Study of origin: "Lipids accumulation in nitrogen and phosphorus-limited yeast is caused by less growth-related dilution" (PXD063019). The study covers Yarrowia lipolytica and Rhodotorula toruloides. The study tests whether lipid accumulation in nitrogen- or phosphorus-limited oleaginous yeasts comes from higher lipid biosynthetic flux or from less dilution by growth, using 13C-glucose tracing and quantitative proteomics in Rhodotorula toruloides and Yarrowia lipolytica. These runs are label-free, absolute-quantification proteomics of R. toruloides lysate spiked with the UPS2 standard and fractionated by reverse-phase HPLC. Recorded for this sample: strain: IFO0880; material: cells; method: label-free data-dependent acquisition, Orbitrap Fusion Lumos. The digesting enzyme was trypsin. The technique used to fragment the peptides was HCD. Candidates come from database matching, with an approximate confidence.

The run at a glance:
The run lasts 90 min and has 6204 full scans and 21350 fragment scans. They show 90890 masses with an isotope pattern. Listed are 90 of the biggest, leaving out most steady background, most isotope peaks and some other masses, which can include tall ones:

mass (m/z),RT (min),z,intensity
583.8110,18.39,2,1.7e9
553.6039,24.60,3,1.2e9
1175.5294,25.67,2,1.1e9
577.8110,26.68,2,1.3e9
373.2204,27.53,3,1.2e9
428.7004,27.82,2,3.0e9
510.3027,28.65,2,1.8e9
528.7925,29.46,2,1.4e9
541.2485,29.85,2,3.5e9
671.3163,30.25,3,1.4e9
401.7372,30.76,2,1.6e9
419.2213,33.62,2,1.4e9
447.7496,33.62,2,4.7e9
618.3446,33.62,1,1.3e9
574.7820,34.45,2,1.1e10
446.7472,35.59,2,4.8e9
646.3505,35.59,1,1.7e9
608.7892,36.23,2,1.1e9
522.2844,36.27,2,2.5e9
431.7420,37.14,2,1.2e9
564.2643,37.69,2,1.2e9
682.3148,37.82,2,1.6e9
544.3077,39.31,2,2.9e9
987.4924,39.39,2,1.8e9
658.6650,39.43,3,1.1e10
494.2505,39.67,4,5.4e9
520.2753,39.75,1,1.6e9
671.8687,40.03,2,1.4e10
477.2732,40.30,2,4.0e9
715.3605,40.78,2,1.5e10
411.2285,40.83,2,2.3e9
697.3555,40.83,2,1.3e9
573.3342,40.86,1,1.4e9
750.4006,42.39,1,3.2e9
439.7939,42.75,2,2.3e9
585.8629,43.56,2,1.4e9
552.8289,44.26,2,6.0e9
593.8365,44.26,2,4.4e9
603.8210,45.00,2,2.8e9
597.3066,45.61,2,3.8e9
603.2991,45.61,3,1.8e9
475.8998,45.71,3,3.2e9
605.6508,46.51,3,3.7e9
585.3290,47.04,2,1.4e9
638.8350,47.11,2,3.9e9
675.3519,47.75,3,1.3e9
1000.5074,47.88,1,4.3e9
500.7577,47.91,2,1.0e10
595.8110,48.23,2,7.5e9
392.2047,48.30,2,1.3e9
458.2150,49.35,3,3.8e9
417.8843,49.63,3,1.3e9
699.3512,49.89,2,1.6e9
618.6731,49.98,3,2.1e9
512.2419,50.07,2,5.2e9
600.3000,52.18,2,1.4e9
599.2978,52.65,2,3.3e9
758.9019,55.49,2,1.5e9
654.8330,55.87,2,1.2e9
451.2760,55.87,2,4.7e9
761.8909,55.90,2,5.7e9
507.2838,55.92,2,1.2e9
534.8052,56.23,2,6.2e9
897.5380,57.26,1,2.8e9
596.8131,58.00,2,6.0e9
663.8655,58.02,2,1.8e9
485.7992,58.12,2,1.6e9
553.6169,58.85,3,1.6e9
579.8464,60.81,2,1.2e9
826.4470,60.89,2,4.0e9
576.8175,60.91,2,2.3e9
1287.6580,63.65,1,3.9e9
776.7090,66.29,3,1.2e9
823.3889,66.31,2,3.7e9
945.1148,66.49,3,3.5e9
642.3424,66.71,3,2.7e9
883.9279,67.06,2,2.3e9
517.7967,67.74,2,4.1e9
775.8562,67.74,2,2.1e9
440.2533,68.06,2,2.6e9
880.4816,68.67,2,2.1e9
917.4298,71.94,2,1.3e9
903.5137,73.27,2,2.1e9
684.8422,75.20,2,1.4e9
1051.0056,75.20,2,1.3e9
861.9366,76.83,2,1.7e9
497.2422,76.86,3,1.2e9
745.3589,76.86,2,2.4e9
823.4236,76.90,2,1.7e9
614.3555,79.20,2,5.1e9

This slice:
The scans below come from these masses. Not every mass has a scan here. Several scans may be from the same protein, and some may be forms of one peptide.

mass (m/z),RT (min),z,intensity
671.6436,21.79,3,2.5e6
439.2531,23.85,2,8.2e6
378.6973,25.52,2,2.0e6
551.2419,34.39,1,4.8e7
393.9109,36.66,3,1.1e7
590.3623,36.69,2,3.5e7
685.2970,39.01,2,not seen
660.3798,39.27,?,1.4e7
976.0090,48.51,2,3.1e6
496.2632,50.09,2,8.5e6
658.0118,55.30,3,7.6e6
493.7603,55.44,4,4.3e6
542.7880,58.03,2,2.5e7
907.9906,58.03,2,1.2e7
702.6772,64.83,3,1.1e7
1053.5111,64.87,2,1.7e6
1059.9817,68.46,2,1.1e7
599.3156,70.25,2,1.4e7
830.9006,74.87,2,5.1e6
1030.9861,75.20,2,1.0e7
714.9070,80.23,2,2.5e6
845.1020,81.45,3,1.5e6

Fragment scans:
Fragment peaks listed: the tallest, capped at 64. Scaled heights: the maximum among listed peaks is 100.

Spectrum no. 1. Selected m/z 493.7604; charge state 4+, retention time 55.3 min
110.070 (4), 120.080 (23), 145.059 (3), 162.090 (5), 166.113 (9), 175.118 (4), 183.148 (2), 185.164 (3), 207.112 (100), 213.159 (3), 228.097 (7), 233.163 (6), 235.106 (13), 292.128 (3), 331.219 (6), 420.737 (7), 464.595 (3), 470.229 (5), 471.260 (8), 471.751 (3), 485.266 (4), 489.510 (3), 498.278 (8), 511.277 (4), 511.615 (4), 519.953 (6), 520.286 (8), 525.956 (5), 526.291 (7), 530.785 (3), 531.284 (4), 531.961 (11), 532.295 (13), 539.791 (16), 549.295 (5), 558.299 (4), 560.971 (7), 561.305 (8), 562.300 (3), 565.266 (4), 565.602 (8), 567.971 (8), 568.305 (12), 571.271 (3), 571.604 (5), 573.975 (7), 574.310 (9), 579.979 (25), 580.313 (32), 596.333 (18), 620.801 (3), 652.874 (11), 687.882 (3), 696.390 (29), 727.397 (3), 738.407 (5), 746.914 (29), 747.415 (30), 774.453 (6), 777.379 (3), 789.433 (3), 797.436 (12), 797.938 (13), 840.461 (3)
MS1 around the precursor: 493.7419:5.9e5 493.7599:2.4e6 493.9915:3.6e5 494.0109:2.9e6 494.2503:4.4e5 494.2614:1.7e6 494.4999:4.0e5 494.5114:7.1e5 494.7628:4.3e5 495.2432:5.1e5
Candidate peptides:
1. SFGSTTSLLHTPSPLDRR (confident)
Ion assignments:
Imm-H	110.070
Imm-F	120.080
int. GS	145.059
y(2)++	166.113
y(1)	175.118
a(2)	207.112
b(2)	235.106
b(3)	292.128
y(2)	331.219
y(7)++	420.737
y(12)+++	464.595
y(8)++	471.260
y(13)+++	498.278
y(9)-H2O++	530.785
y(9)-H2O++ isotope	531.284
y(14)+++	531.961
y(14)+++ isotope	532.295
y(9)++	539.791
y(15)+++	560.971
y(15)+++ isotope	561.305
y(16)+++	579.979
y(16)+++ isotope	580.313
y(10)++	596.333
y(11)++	652.874
y(12)-NH3++	687.882
y(12)++	696.390
y(13)++	746.914
y(13)++ isotope	747.415
y(14)++	797.436
y(14)++ isotope	797.938
y(7)	840.461

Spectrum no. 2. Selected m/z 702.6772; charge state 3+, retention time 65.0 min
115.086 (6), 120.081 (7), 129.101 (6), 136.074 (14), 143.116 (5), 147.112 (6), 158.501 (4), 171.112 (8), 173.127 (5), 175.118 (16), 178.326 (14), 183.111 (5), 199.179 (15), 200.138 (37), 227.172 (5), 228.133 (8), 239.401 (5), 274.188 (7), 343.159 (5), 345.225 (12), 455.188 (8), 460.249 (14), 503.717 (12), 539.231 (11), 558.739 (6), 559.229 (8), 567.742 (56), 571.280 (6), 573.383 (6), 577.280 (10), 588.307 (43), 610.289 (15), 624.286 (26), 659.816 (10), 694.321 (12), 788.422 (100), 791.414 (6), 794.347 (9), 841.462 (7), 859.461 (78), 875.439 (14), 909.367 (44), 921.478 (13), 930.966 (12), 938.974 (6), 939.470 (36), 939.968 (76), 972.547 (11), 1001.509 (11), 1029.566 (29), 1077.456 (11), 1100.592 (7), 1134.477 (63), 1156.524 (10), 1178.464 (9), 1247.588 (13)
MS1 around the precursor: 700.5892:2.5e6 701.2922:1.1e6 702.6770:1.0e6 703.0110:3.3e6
Candidate peptides:
1. DGGEAHINDPAGLASLQDAVR (confident)
Ion assignments:
int. GL-CO	143.116
int. GL	171.112
y(1)	175.118
int. IN-CO	200.138
int. IN	228.133
y(2)	274.188
int. IND	343.159
y(3)	345.225
b(9)++	455.188
y(4)	460.249
b(10)++	503.717
b(11)++	539.231
b(12)-H2O++	558.739
b(12)-NH3++	559.229
b(12)++	567.742
y(5)-NH3	571.280
y(5)	588.307
b(13)++	624.286
b(15)-H2O++	694.321
y(7)	788.422
b(8)	794.347
y(8)-H2O	841.462
y(8)	859.461
b(9)	909.367
y(18)++	938.974
y(9)	972.547
y(10)	1029.566
b(11)	1077.456
y(11)	1100.592
b(12)	1134.477

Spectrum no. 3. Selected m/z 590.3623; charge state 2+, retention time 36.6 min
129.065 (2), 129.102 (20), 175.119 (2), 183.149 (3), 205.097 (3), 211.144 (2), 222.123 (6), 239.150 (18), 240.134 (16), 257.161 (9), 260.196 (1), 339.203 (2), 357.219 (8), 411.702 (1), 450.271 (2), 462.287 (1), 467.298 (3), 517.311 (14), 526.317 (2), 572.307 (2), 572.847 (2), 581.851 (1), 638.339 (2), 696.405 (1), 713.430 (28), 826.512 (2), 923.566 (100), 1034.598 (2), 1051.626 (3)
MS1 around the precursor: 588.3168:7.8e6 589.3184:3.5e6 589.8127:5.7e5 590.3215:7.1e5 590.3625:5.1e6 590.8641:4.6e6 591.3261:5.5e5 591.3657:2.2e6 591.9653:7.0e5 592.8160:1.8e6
Candidate peptides:
1. KQPIPVTIQR (confident)
Ion assignments:
y(1)	175.119
int. PI-CO	183.149
int. PI	211.144
b(2)-H2O	239.150
b(2)-NH3	240.134
b(2)	257.161
int. QPI	339.203
y(6)++	357.219
b(4)-NH3	450.271
y(8)++	462.287
b(4)	467.298
y(4)	517.311
y(9)++	526.317
p-NH3++	581.851
y(6)-NH3	696.405
y(6)	713.430
y(7)	826.512
y(8)	923.566
y(9)-NH3	1034.598
y(9)	1051.626

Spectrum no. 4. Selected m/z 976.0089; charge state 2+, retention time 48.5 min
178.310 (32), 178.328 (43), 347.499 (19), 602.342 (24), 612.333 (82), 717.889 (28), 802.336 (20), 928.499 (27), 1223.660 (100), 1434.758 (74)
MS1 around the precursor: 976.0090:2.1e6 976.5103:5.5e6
Candidate peptides:
1. SSALASPNPPTPQTPSSALK (tentative)
Ion assignments:
y(6)	602.342
y(12)++	612.333
y(14)++	717.889
y(9)	928.499
y(12)	1223.660
y(14)	1434.758

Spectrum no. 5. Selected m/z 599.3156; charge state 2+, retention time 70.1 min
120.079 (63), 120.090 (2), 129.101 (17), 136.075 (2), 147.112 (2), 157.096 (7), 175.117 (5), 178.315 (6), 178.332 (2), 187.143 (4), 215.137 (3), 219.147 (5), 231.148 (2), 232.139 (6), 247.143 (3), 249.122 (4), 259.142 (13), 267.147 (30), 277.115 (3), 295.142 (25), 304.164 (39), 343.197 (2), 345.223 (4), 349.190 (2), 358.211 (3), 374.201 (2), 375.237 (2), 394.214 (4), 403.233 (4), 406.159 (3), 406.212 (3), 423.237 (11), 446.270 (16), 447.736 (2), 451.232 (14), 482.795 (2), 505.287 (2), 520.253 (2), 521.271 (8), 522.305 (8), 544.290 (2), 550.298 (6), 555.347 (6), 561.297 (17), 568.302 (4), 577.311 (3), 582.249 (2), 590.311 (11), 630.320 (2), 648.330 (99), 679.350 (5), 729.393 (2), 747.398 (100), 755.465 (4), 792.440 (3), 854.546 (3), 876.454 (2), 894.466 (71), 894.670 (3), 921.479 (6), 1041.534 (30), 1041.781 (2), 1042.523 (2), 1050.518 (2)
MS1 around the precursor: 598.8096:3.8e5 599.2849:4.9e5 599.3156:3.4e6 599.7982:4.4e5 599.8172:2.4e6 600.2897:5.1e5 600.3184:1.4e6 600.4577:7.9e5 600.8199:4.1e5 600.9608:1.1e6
Candidate peptides:
1. GVFFVSDTLGR (confident)
Ion assignments:
Imm-F	120.079
a(2)	129.101
b(2)	157.096
y(1)	175.117
int. TL-CO	187.143
int. TL	215.137
int. VF-CO	219.147
y(2)	232.139
int. VF	247.143
int. FF-CO	267.147
int. FF	295.142
b(3)	304.164
y(3)	345.223
y(7)++	374.201
int. VFF	394.214
a(4)	423.237
y(4)	446.270
y(8)++	447.736
b(4)	451.232
y(9)++	521.271
a(5)	522.305
b(5)	550.298
y(5)	561.297
p-H2O++	590.311
y(6)-H2O	630.320
y(6)	648.330
y(7)-H2O	729.393
y(7)	747.398
y(8)-H2O	876.454
y(8)	894.466
y(9)	1041.534

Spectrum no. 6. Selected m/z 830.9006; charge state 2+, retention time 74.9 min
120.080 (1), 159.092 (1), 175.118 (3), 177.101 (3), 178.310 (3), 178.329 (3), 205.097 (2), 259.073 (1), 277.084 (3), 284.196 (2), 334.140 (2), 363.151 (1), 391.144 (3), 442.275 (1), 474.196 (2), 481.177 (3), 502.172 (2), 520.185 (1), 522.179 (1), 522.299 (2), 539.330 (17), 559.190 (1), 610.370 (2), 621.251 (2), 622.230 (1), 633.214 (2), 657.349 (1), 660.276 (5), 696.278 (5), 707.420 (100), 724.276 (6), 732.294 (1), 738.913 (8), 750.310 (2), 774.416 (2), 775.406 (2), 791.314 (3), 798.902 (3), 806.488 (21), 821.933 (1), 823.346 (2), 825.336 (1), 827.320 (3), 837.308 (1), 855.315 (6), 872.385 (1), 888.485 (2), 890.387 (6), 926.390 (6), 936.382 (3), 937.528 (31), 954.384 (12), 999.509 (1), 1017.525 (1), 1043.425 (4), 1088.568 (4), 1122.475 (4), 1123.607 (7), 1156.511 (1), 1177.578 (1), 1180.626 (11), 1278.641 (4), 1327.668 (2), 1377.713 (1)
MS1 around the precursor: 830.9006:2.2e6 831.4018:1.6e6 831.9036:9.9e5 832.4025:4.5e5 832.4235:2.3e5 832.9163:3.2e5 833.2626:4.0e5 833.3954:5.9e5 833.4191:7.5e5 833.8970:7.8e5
Candidate peptides:
1. GFEM(+15.99)GWMVPAPPAVR (confident)
Ion assignments:
Imm-F	120.080
Imm-W	159.092
y(1)	175.118
a(2)	177.101
b(2)	205.097
int. EM(+15.99)-H2O	259.073
int. EM(+15.99)	277.084
b(3)	334.140
int. M(+15.99)GW	391.144
y(4)	442.275
b(5)-CH4SO	474.196
b(4)	481.177
b(5)-H2O	520.185
y(5)-NH3	522.299
y(5)	539.330
y(6)	610.370
b(6)-CH4SO	660.276
a(6)	696.278
y(7)	707.420
b(6)	724.276
b(7)-CH4SO	791.314
p-CH4SO++	798.902
y(8)	806.488
a(7)	827.320
b(7)-H2O	837.308
b(7)	855.315
b(8)-CH4SO	890.387
a(8)	926.390
b(8)-H2O	936.382
y(9)	937.528
b(8)	954.384
b(10)	1122.475
y(10)	1123.607
y(11)	1180.626
y(12)	1327.668

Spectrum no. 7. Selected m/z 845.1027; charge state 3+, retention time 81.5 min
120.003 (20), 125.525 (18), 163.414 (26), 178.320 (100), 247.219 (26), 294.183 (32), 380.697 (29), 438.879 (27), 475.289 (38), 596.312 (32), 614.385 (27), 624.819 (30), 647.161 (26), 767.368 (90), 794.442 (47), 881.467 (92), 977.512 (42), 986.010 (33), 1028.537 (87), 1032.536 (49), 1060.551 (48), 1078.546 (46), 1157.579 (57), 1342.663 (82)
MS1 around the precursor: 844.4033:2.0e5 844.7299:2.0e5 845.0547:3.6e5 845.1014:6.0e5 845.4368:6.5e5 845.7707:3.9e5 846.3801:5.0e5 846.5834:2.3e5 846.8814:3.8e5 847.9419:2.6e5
Candidate peptides:
1. THLQDATPLTLGQEFSGYVTQVK (fairly confident)
Ion assignments:
y(4)	475.289
b(11)++	596.312
b(7)	767.368
y(7)	794.442
y(8)	881.467
b(9)	977.512
y(9)	1028.537
b(10)-H2O	1060.551
b(10)	1078.546
y(10)	1157.579
y(12)	1342.663

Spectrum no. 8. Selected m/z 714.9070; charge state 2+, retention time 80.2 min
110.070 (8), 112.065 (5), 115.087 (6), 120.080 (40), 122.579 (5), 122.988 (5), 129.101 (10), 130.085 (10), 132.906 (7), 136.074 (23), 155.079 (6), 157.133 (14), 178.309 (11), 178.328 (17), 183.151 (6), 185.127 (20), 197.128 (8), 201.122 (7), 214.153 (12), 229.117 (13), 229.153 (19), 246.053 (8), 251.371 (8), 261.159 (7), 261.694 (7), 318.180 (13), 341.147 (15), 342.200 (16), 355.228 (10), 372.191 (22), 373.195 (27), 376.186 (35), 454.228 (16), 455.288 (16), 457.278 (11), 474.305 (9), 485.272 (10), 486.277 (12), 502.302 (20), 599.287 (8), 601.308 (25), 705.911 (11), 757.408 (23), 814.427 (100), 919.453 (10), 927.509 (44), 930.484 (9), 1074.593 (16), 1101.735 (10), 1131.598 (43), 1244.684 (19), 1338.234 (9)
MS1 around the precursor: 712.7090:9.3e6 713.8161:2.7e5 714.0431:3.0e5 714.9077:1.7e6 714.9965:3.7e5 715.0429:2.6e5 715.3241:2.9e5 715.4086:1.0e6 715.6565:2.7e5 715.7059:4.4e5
Candidate peptides:
1. LALGFLGPEEAAIK (fairly confident)
Ion assignments:
Imm-F	120.080
y(1)-H2O	129.101
y(1)-NH3	130.085
int. GP	155.079
a(2)	157.133
b(2)	185.127
int. FL	261.159
int. LGF	318.180
b(4)	355.228
a(5)	474.305
b(5)	502.302
p-H2O++	705.911
y(7)	757.408
y(8)	814.427
y(9)	927.509
y(10)	1074.593
y(11)	1131.598
y(12)	1244.684

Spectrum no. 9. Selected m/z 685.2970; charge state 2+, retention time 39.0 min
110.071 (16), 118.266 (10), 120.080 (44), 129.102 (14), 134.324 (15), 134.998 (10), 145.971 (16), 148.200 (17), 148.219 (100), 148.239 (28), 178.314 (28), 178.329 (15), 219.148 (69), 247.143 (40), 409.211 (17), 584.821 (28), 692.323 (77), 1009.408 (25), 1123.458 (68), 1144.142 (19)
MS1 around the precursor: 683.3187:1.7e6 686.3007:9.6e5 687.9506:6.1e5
Candidate peptides:
1. FVNSDDPGEFDK (fairly confident)
Ion assignments:
Imm-F	120.080
y(1)-H2O	129.102
a(2)	219.148
b(2)	247.143
y(3)	409.211
y(6)	692.323
y(9)	1009.408
y(10)	1123.458

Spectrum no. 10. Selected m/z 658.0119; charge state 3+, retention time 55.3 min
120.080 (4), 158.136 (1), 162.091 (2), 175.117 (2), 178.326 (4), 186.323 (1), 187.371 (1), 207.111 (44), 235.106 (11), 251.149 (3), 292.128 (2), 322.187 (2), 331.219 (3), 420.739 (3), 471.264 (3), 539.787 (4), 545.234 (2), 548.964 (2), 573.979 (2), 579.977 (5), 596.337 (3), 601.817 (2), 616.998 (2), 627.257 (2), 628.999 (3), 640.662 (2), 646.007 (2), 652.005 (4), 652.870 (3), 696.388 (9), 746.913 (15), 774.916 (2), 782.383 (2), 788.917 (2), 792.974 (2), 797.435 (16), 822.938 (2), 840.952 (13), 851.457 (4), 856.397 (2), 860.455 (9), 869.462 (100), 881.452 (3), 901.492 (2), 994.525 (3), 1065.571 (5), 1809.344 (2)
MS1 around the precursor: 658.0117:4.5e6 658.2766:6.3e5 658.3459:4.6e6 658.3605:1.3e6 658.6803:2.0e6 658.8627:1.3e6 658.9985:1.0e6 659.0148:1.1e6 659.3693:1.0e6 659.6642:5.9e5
The same neutral mass as scan 1, in a different charge state and at about the same time. Recurring here: scan 1's y(8)++, y(9)++, y(10)++, y(11)++, y(12)++, y(13)++, y(14)++ and y(16)+++.
Candidate peptides:
1. SFGSTTSLLHTPSPLDRR (confident)
Ion assignments:
Imm-F	120.080
y(1)	175.117
a(2)	207.111
b(2)	235.106
int. LH	251.149
b(3)	292.128
y(2)	331.219
y(7)++	420.739
y(8)++	471.264
y(9)++	539.787
y(16)+++	579.977
y(10)++	596.337
y(17)+++	628.999
p-H2O+++	652.005
y(11)++	652.870
y(12)++	696.388
y(13)++	746.913
y(14)-NH3++	788.917
y(14)++	797.435
y(15)++	840.952
y(16)-H2O++	860.455
y(16)++	869.462

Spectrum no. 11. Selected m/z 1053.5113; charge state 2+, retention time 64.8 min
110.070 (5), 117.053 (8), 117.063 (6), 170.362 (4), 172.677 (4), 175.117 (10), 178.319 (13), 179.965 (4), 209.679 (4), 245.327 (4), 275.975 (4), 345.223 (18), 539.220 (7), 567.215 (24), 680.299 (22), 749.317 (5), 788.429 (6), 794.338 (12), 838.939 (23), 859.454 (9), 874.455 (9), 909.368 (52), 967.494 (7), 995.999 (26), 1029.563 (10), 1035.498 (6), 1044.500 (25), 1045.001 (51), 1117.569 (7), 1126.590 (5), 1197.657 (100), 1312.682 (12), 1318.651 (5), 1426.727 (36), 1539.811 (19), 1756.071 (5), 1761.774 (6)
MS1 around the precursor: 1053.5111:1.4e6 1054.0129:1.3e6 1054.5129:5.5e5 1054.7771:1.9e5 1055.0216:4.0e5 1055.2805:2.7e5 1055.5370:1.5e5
The same neutral mass as scan 2, in a different charge state and at about the same time. Recurring here: that scan's b(8), b(9), y(1), y(3), y(7), y(8) and y(10).
Candidate peptides:
1. DGGEAHINDPAGLASLQDAVR (confident)
Ion assignments:
Imm-H	110.070
y(1)	175.117
y(3)	345.223
a(6)	539.220
b(6)	567.215
b(7)	680.299
y(7)	788.429
b(8)	794.338
y(16)++	838.939
y(8)	859.454
y(17)++	874.455
b(9)	909.368
y(19)++	967.494
y(20)++	995.999
y(10)	1029.563
p-H2O++	1044.500
p-NH3++	1045.001
y(12)	1197.657
y(13)	1312.682
y(14)	1426.727
y(15)	1539.811

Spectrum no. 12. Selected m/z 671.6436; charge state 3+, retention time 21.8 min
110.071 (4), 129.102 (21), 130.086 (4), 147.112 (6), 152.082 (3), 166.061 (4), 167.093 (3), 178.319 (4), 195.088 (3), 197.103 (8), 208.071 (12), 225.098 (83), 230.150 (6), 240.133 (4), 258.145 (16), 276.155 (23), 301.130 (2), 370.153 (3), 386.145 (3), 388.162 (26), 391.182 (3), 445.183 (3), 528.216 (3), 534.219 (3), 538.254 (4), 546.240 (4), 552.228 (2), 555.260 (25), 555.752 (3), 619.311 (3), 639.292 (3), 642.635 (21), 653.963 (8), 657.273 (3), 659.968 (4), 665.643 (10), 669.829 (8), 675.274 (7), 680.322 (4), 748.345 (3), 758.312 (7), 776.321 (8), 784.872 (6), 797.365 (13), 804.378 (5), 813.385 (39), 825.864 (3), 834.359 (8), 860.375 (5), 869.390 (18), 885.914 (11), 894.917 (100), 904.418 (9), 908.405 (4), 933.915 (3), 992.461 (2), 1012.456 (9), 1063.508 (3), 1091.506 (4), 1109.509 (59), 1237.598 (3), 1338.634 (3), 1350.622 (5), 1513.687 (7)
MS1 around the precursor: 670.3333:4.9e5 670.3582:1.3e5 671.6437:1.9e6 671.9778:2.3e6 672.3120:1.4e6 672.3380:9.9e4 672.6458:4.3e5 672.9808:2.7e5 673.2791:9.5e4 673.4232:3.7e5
Candidate peptides:
1. SHYGTETKPSQGTTFDEK (confident)
Ion assignments:
Imm-H	110.071
y(1)-H2O	129.102
y(1)-NH3	130.086
y(1)	147.112
a(2)	197.103
b(2)	225.098
int. TK	230.150
y(2)-H2O	258.145
y(2)	276.155
int. HY	301.130
b(3)-H2O	370.153
b(3)	388.162
y(3)	391.182
b(4)	445.183
b(5)-H2O	528.216
y(4)	538.254
y(10)++	555.260
y(11)++	619.311
y(5)	639.292
y(17)+++	642.635
p-H2O+++	665.643
y(12)++	669.829
b(6)	675.274
b(7)-H2O	758.312
b(7)	776.321
y(14)++	784.872
y(7)	797.365
y(15)-H2O++	804.378
y(15)++	813.385
b(16)-H2O++	860.375
b(16)++	869.390
y(16)-H2O++	885.914
y(16)++	894.917
b(8)	904.418
y(8)-NH3	908.405
b(17)++	933.915
y(9)	1012.456
y(10)-H2O	1091.506
y(10)	1109.509
y(11)	1237.598

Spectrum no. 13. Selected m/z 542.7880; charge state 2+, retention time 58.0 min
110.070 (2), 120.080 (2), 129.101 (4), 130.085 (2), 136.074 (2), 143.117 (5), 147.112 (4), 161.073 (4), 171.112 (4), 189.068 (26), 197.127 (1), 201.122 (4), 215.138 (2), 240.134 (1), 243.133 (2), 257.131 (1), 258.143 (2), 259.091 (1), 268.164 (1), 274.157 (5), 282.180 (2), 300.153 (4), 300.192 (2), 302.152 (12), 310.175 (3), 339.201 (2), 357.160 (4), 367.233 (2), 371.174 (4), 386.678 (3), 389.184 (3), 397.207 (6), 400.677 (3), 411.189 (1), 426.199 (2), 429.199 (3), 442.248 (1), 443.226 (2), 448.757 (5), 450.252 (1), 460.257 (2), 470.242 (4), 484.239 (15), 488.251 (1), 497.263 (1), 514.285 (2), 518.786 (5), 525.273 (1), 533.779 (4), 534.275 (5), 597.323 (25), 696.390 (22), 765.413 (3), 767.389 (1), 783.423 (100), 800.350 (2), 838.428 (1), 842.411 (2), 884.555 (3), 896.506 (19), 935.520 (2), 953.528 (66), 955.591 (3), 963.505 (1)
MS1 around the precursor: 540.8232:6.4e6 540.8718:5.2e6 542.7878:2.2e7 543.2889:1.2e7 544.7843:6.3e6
Candidate peptides:
1. MGISVLSSYK (confident)
Ion assignments:
y(1)-H2O	129.101
y(1)-NH3	130.085
Imm-Y	136.074
int. GI-CO	143.117
y(1)	147.112
a(2)	161.073
int. GI	171.112
b(2)	189.068
int. IS	201.122
int. GIS-H2O	240.134
int. GIS	258.143
a(3)	274.157
int. ISV-H2O	282.180
int. ISV	300.192
b(3)	302.152
y(2)	310.175
b(4)-H2O	371.174
b(4)	389.184
y(3)	397.207
y(8)++	448.757
a(5)	460.257
b(5)-H2O	470.242
y(4)	484.239
b(5)	488.251
p-H2O++	533.779
p-NH3++	534.275
y(5)	597.323
y(6)	696.390
y(7)-H2O	765.413
y(7)	783.423
y(8)	896.506
y(9)-H2O	935.520
y(9)	953.528

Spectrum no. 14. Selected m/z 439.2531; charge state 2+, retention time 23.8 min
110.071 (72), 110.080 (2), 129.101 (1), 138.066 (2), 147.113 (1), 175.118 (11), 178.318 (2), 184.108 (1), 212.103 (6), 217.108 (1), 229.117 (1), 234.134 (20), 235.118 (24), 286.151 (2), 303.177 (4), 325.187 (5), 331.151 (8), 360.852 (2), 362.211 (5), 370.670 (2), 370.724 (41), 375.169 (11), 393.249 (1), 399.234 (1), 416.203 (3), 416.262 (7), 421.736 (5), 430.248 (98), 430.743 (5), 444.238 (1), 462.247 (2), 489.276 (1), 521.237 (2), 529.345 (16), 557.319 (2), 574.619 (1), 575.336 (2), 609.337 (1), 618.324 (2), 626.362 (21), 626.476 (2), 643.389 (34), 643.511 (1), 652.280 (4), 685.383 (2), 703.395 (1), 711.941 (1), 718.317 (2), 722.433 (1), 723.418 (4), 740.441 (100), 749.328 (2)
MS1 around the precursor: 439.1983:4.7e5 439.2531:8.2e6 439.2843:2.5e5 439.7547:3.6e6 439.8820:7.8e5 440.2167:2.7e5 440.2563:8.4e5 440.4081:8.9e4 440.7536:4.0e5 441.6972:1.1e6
Candidate peptides: no confident match

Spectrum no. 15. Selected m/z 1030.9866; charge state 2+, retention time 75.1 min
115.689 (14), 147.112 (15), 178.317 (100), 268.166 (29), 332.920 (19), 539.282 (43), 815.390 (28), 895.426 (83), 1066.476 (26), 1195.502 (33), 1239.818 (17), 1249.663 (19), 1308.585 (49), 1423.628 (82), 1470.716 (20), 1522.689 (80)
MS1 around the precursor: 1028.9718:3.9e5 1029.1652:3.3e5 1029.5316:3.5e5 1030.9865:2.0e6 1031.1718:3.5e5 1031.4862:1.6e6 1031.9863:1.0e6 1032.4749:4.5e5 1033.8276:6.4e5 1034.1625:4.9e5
Candidate peptides:
1. AAEPAVVDLEDSMVDEATAK (fairly confident)
Ion assignments:
y(1)	147.112
int. PAV	268.166
b(6)	539.282
y(17)++	895.426
y(10)	1066.476
y(11)	1195.502
y(12)	1308.585
y(13)	1423.628
y(14)	1522.689

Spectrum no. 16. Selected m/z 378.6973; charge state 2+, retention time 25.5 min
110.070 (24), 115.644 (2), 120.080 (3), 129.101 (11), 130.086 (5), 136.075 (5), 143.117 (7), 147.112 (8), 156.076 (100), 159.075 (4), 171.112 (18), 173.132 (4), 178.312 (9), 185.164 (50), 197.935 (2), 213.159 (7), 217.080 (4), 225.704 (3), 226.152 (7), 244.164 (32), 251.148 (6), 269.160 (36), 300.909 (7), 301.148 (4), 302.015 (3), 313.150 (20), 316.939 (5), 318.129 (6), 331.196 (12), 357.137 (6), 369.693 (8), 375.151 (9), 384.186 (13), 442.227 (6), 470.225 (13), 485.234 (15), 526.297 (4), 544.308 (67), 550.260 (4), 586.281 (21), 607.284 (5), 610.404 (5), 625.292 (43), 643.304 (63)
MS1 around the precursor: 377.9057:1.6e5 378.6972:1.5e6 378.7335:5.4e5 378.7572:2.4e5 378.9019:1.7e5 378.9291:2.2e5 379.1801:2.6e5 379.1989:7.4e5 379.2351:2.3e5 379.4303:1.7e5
Candidate peptides:
1. LGTTDLH (tentative)
2. IGTTDLH (tentative)
These differ only by I and L, which have the same mass.
Ion assignments under the best match:
Imm-H	110.070
a(2)	143.117
y(1)	156.076
int. GT	159.075
b(2)	171.112
int. TD	217.080
a(3)	244.164
y(2)-H2O	251.148
y(2)	269.160
y(6)-H2O++	313.150
int. TTD	318.129
p-H2O++	369.693
int. GTTD	375.151
y(3)	384.186
b(5)-H2O	470.225
y(4)	485.234
y(5)	586.281
y(6)-H2O	625.292
y(6)	643.304

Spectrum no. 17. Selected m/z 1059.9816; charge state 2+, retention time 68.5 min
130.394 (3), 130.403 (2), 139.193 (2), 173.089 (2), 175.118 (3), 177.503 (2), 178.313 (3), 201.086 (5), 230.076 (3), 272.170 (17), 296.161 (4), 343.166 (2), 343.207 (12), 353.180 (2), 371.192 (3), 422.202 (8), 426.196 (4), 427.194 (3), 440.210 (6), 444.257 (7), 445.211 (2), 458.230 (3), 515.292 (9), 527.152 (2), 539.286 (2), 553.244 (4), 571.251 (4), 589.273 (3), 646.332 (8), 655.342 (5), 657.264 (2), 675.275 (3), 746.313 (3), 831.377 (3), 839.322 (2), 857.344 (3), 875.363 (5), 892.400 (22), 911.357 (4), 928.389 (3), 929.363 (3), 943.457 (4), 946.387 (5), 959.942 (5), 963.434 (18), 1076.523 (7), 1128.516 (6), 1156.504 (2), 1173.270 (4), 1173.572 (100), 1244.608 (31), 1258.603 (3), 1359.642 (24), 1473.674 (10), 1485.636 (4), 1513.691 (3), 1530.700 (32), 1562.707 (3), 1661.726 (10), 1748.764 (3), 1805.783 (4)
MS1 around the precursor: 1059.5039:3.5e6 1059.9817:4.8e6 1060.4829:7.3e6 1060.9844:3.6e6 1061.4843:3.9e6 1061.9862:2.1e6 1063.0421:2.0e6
Candidate peptides:
1. EALGSMGNDAP(+15.99)LAC(+125.05)MATAPR isolated at M+2 (tentative)
2. EALGSMGNDAPLAC(+125.05)M(+15.99)ATAPR isolated at M+2 (tentative)
Localization is not certain.
Ion assignments under the best match:
a(2)	173.089
y(1)	175.118
b(2)	201.086
y(2)	272.170
b(3)-H2O	296.161
y(3)	343.207
b(4)-H2O	353.180
b(4)	371.192
b(5)-H2O	440.210
y(4)	444.257
b(5)	458.230
y(5)	515.292
b(6)-H2O	571.251
b(6)	589.273
y(6)	646.332
b(9)-H2O	857.344
b(9)	875.363
b(10)-H2O	928.389
b(10)-NH3	929.363
b(10)	946.387

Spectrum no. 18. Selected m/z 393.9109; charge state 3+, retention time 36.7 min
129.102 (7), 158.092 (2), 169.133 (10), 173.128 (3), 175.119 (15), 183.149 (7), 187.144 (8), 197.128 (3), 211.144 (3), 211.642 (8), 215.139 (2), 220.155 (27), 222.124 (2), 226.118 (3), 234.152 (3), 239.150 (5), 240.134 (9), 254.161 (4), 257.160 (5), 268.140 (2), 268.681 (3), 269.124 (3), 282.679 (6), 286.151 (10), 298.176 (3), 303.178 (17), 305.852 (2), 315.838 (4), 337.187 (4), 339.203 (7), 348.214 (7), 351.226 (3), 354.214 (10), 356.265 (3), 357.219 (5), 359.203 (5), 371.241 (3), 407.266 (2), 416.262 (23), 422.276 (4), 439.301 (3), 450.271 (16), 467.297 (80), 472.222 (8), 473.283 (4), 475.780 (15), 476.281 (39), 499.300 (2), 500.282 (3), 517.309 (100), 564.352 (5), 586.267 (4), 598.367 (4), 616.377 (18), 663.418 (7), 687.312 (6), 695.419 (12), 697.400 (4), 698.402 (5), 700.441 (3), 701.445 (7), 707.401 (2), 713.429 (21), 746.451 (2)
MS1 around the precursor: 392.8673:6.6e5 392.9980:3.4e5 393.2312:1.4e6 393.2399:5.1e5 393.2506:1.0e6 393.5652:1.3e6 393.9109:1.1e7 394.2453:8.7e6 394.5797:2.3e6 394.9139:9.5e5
Same neutral mass as scan 3, at another charge and at about the same time. Shared peaks include that scan's b(2), b(4), y(1), y(4), y(6) and y(6)++.
Candidate peptides:
1. KQPIPVTIQR (confident)
Ion assignments:
y(1)-NH3	158.092
int. PV-CO	169.133
y(1)	175.119
int. PI-CO	183.149
int. TI-CO	187.144
int. PV	197.128
int. PI	211.144
int. TI	215.139
int. QP	226.118
b(4)++	234.152
b(2)-H2O	239.150
b(2)-NH3	240.134
b(2)	257.160
b(5)++	282.679
y(2)-NH3	286.151
int. PVT	298.176
y(2)	303.178
b(3)-NH3	337.187
int. QPI	339.203
y(6)-H2O++	348.214
b(3)	354.214
y(6)++	357.219
int. PIPV	407.266
y(3)	416.262
a(4)	439.301
b(4)-NH3	450.271
b(4)	467.297
y(4)-H2O	499.300
y(4)-NH3	500.282
y(4)	517.309
b(5)	564.352
y(5)-H2O	598.367
y(5)	616.377
b(6)	663.418
y(6)-H2O	695.419
y(6)	713.429
b(7)-H2O	746.451

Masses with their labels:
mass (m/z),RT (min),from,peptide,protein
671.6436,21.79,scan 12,SHYGTETKPSQGTTFDEK,Glutamate synthase [NADH] (A0A0K3CF34)
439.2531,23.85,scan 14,unknown,-
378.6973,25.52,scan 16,LGTTDLH (I or L uncertain),BY PROTMAP: gi|472585733|gb|EMS23284.1| ribosomal protein L1 superfamily protein [Rhodosporidium toruloides NP11] gi|647400578|emb|CDR46175.1| RHTO0S12e01244g1_1 [Rhodosporidium toruloides] (A0A0K3CQR5)
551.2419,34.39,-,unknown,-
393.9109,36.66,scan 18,KQPIPVTIQR,BY PROTMAP: gi|472585733|gb|EMS23284.1| ribosomal protein L1 superfamily protein [Rhodosporidium toruloides NP11] gi|647400578|emb|CDR46175.1| RHTO0S12e01244g1_1 [Rhodosporidium toruloides] (A0A0K3CQR5)
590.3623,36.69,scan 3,KQPIPVTIQR,BY PROTMAP: gi|472585733|gb|EMS23284.1| ribosomal protein L1 superfamily protein [Rhodosporidium toruloides NP11] gi|647400578|emb|CDR46175.1| RHTO0S12e01244g1_1 [Rhodosporidium toruloides] (A0A0K3CQR5)
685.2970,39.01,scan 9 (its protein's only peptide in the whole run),FVNSDDPGEFDK,O-acetylhomoserine ami (A0A0K3CK82) (rests on one peptide)
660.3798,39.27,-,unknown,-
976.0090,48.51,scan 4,SSALASPNPPTPQTPSSALK (uncertain),"Uncharacterized protein (A0A0K3C9Z1), if the peptide is right"
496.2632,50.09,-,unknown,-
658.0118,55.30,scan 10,SFGSTTSLLHTPSPLDRR,Uncharacterized protein (A0A0K3C9Z1)
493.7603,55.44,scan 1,SFGSTTSLLHTPSPLDRR,Uncharacterized protein (A0A0K3C9Z1)
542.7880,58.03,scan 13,MGISVLSSYK,Glutamate synthase [NADH] (A0A0K3CF34)
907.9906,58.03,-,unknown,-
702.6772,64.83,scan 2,DGGEAHINDPAGLASLQDAVR,Glutamate synthase [NADH] (A0A0K3CF34)
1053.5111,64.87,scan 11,DGGEAHINDPAGLASLQDAVR,Glutamate synthase [NADH] (A0A0K3CF34)
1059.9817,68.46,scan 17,EALGSMGNDAP(+15.99)LAC(+125.05)MATAPR isolated at M+2 (site uncertain),Glutamate synthase [NADH] (A0A0K3CF34)
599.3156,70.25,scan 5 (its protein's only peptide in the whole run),GVFFVSDTLGR,Nonribosomal peptide synthetase 4 (A0A0K3CCY9) (rests on one peptide)
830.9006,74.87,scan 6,GFEM(+15.99)GWMVPAPPAVR,Glutamate synthase [NADH] (A0A0K3CF34)
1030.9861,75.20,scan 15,AAEPAVVDLEDSMVDEATAK,Glutamate synthase [NADH] (A0A0K3CF34)
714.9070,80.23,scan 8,LALGFLGPEEAAIK,Glutamate synthase [NADH] (A0A0K3CF34)
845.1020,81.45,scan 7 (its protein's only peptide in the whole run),THLQDATPLTLGQEFSGYVTQVK,fumarate hydratase (A0A1D8N9Z5) (rests on one peptide)

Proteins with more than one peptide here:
- Scans 2, 6, 8, 11, 12, 13, 15 and 17: 7 peptides of Glutamate synthase [NADH] (FGENESH: predicted gene_8.25, A0A0K3CF34). These scans cover residues 223-240, 576-595, 818-827, 894-914, 1627-1646, 1780-1794 and 2061-2074 of its 2169 residues.
- Scans 3, 16 and 18: 2 peptides of BY PROTMAP: gi|472585733|gb|EMS23284.1| ribosomal protein L1 superfamily protein [Rhodosporidium toruloides NP11] gi|647400578|emb|CDR46175.1| RHTO0S12e01244g1_1 [Rhodosporidium toruloides] (FGENESH: predicted gene_14.206, A0A0K3CQR5). These scans cover residues 187-196 and 224-230 of its 389 residues.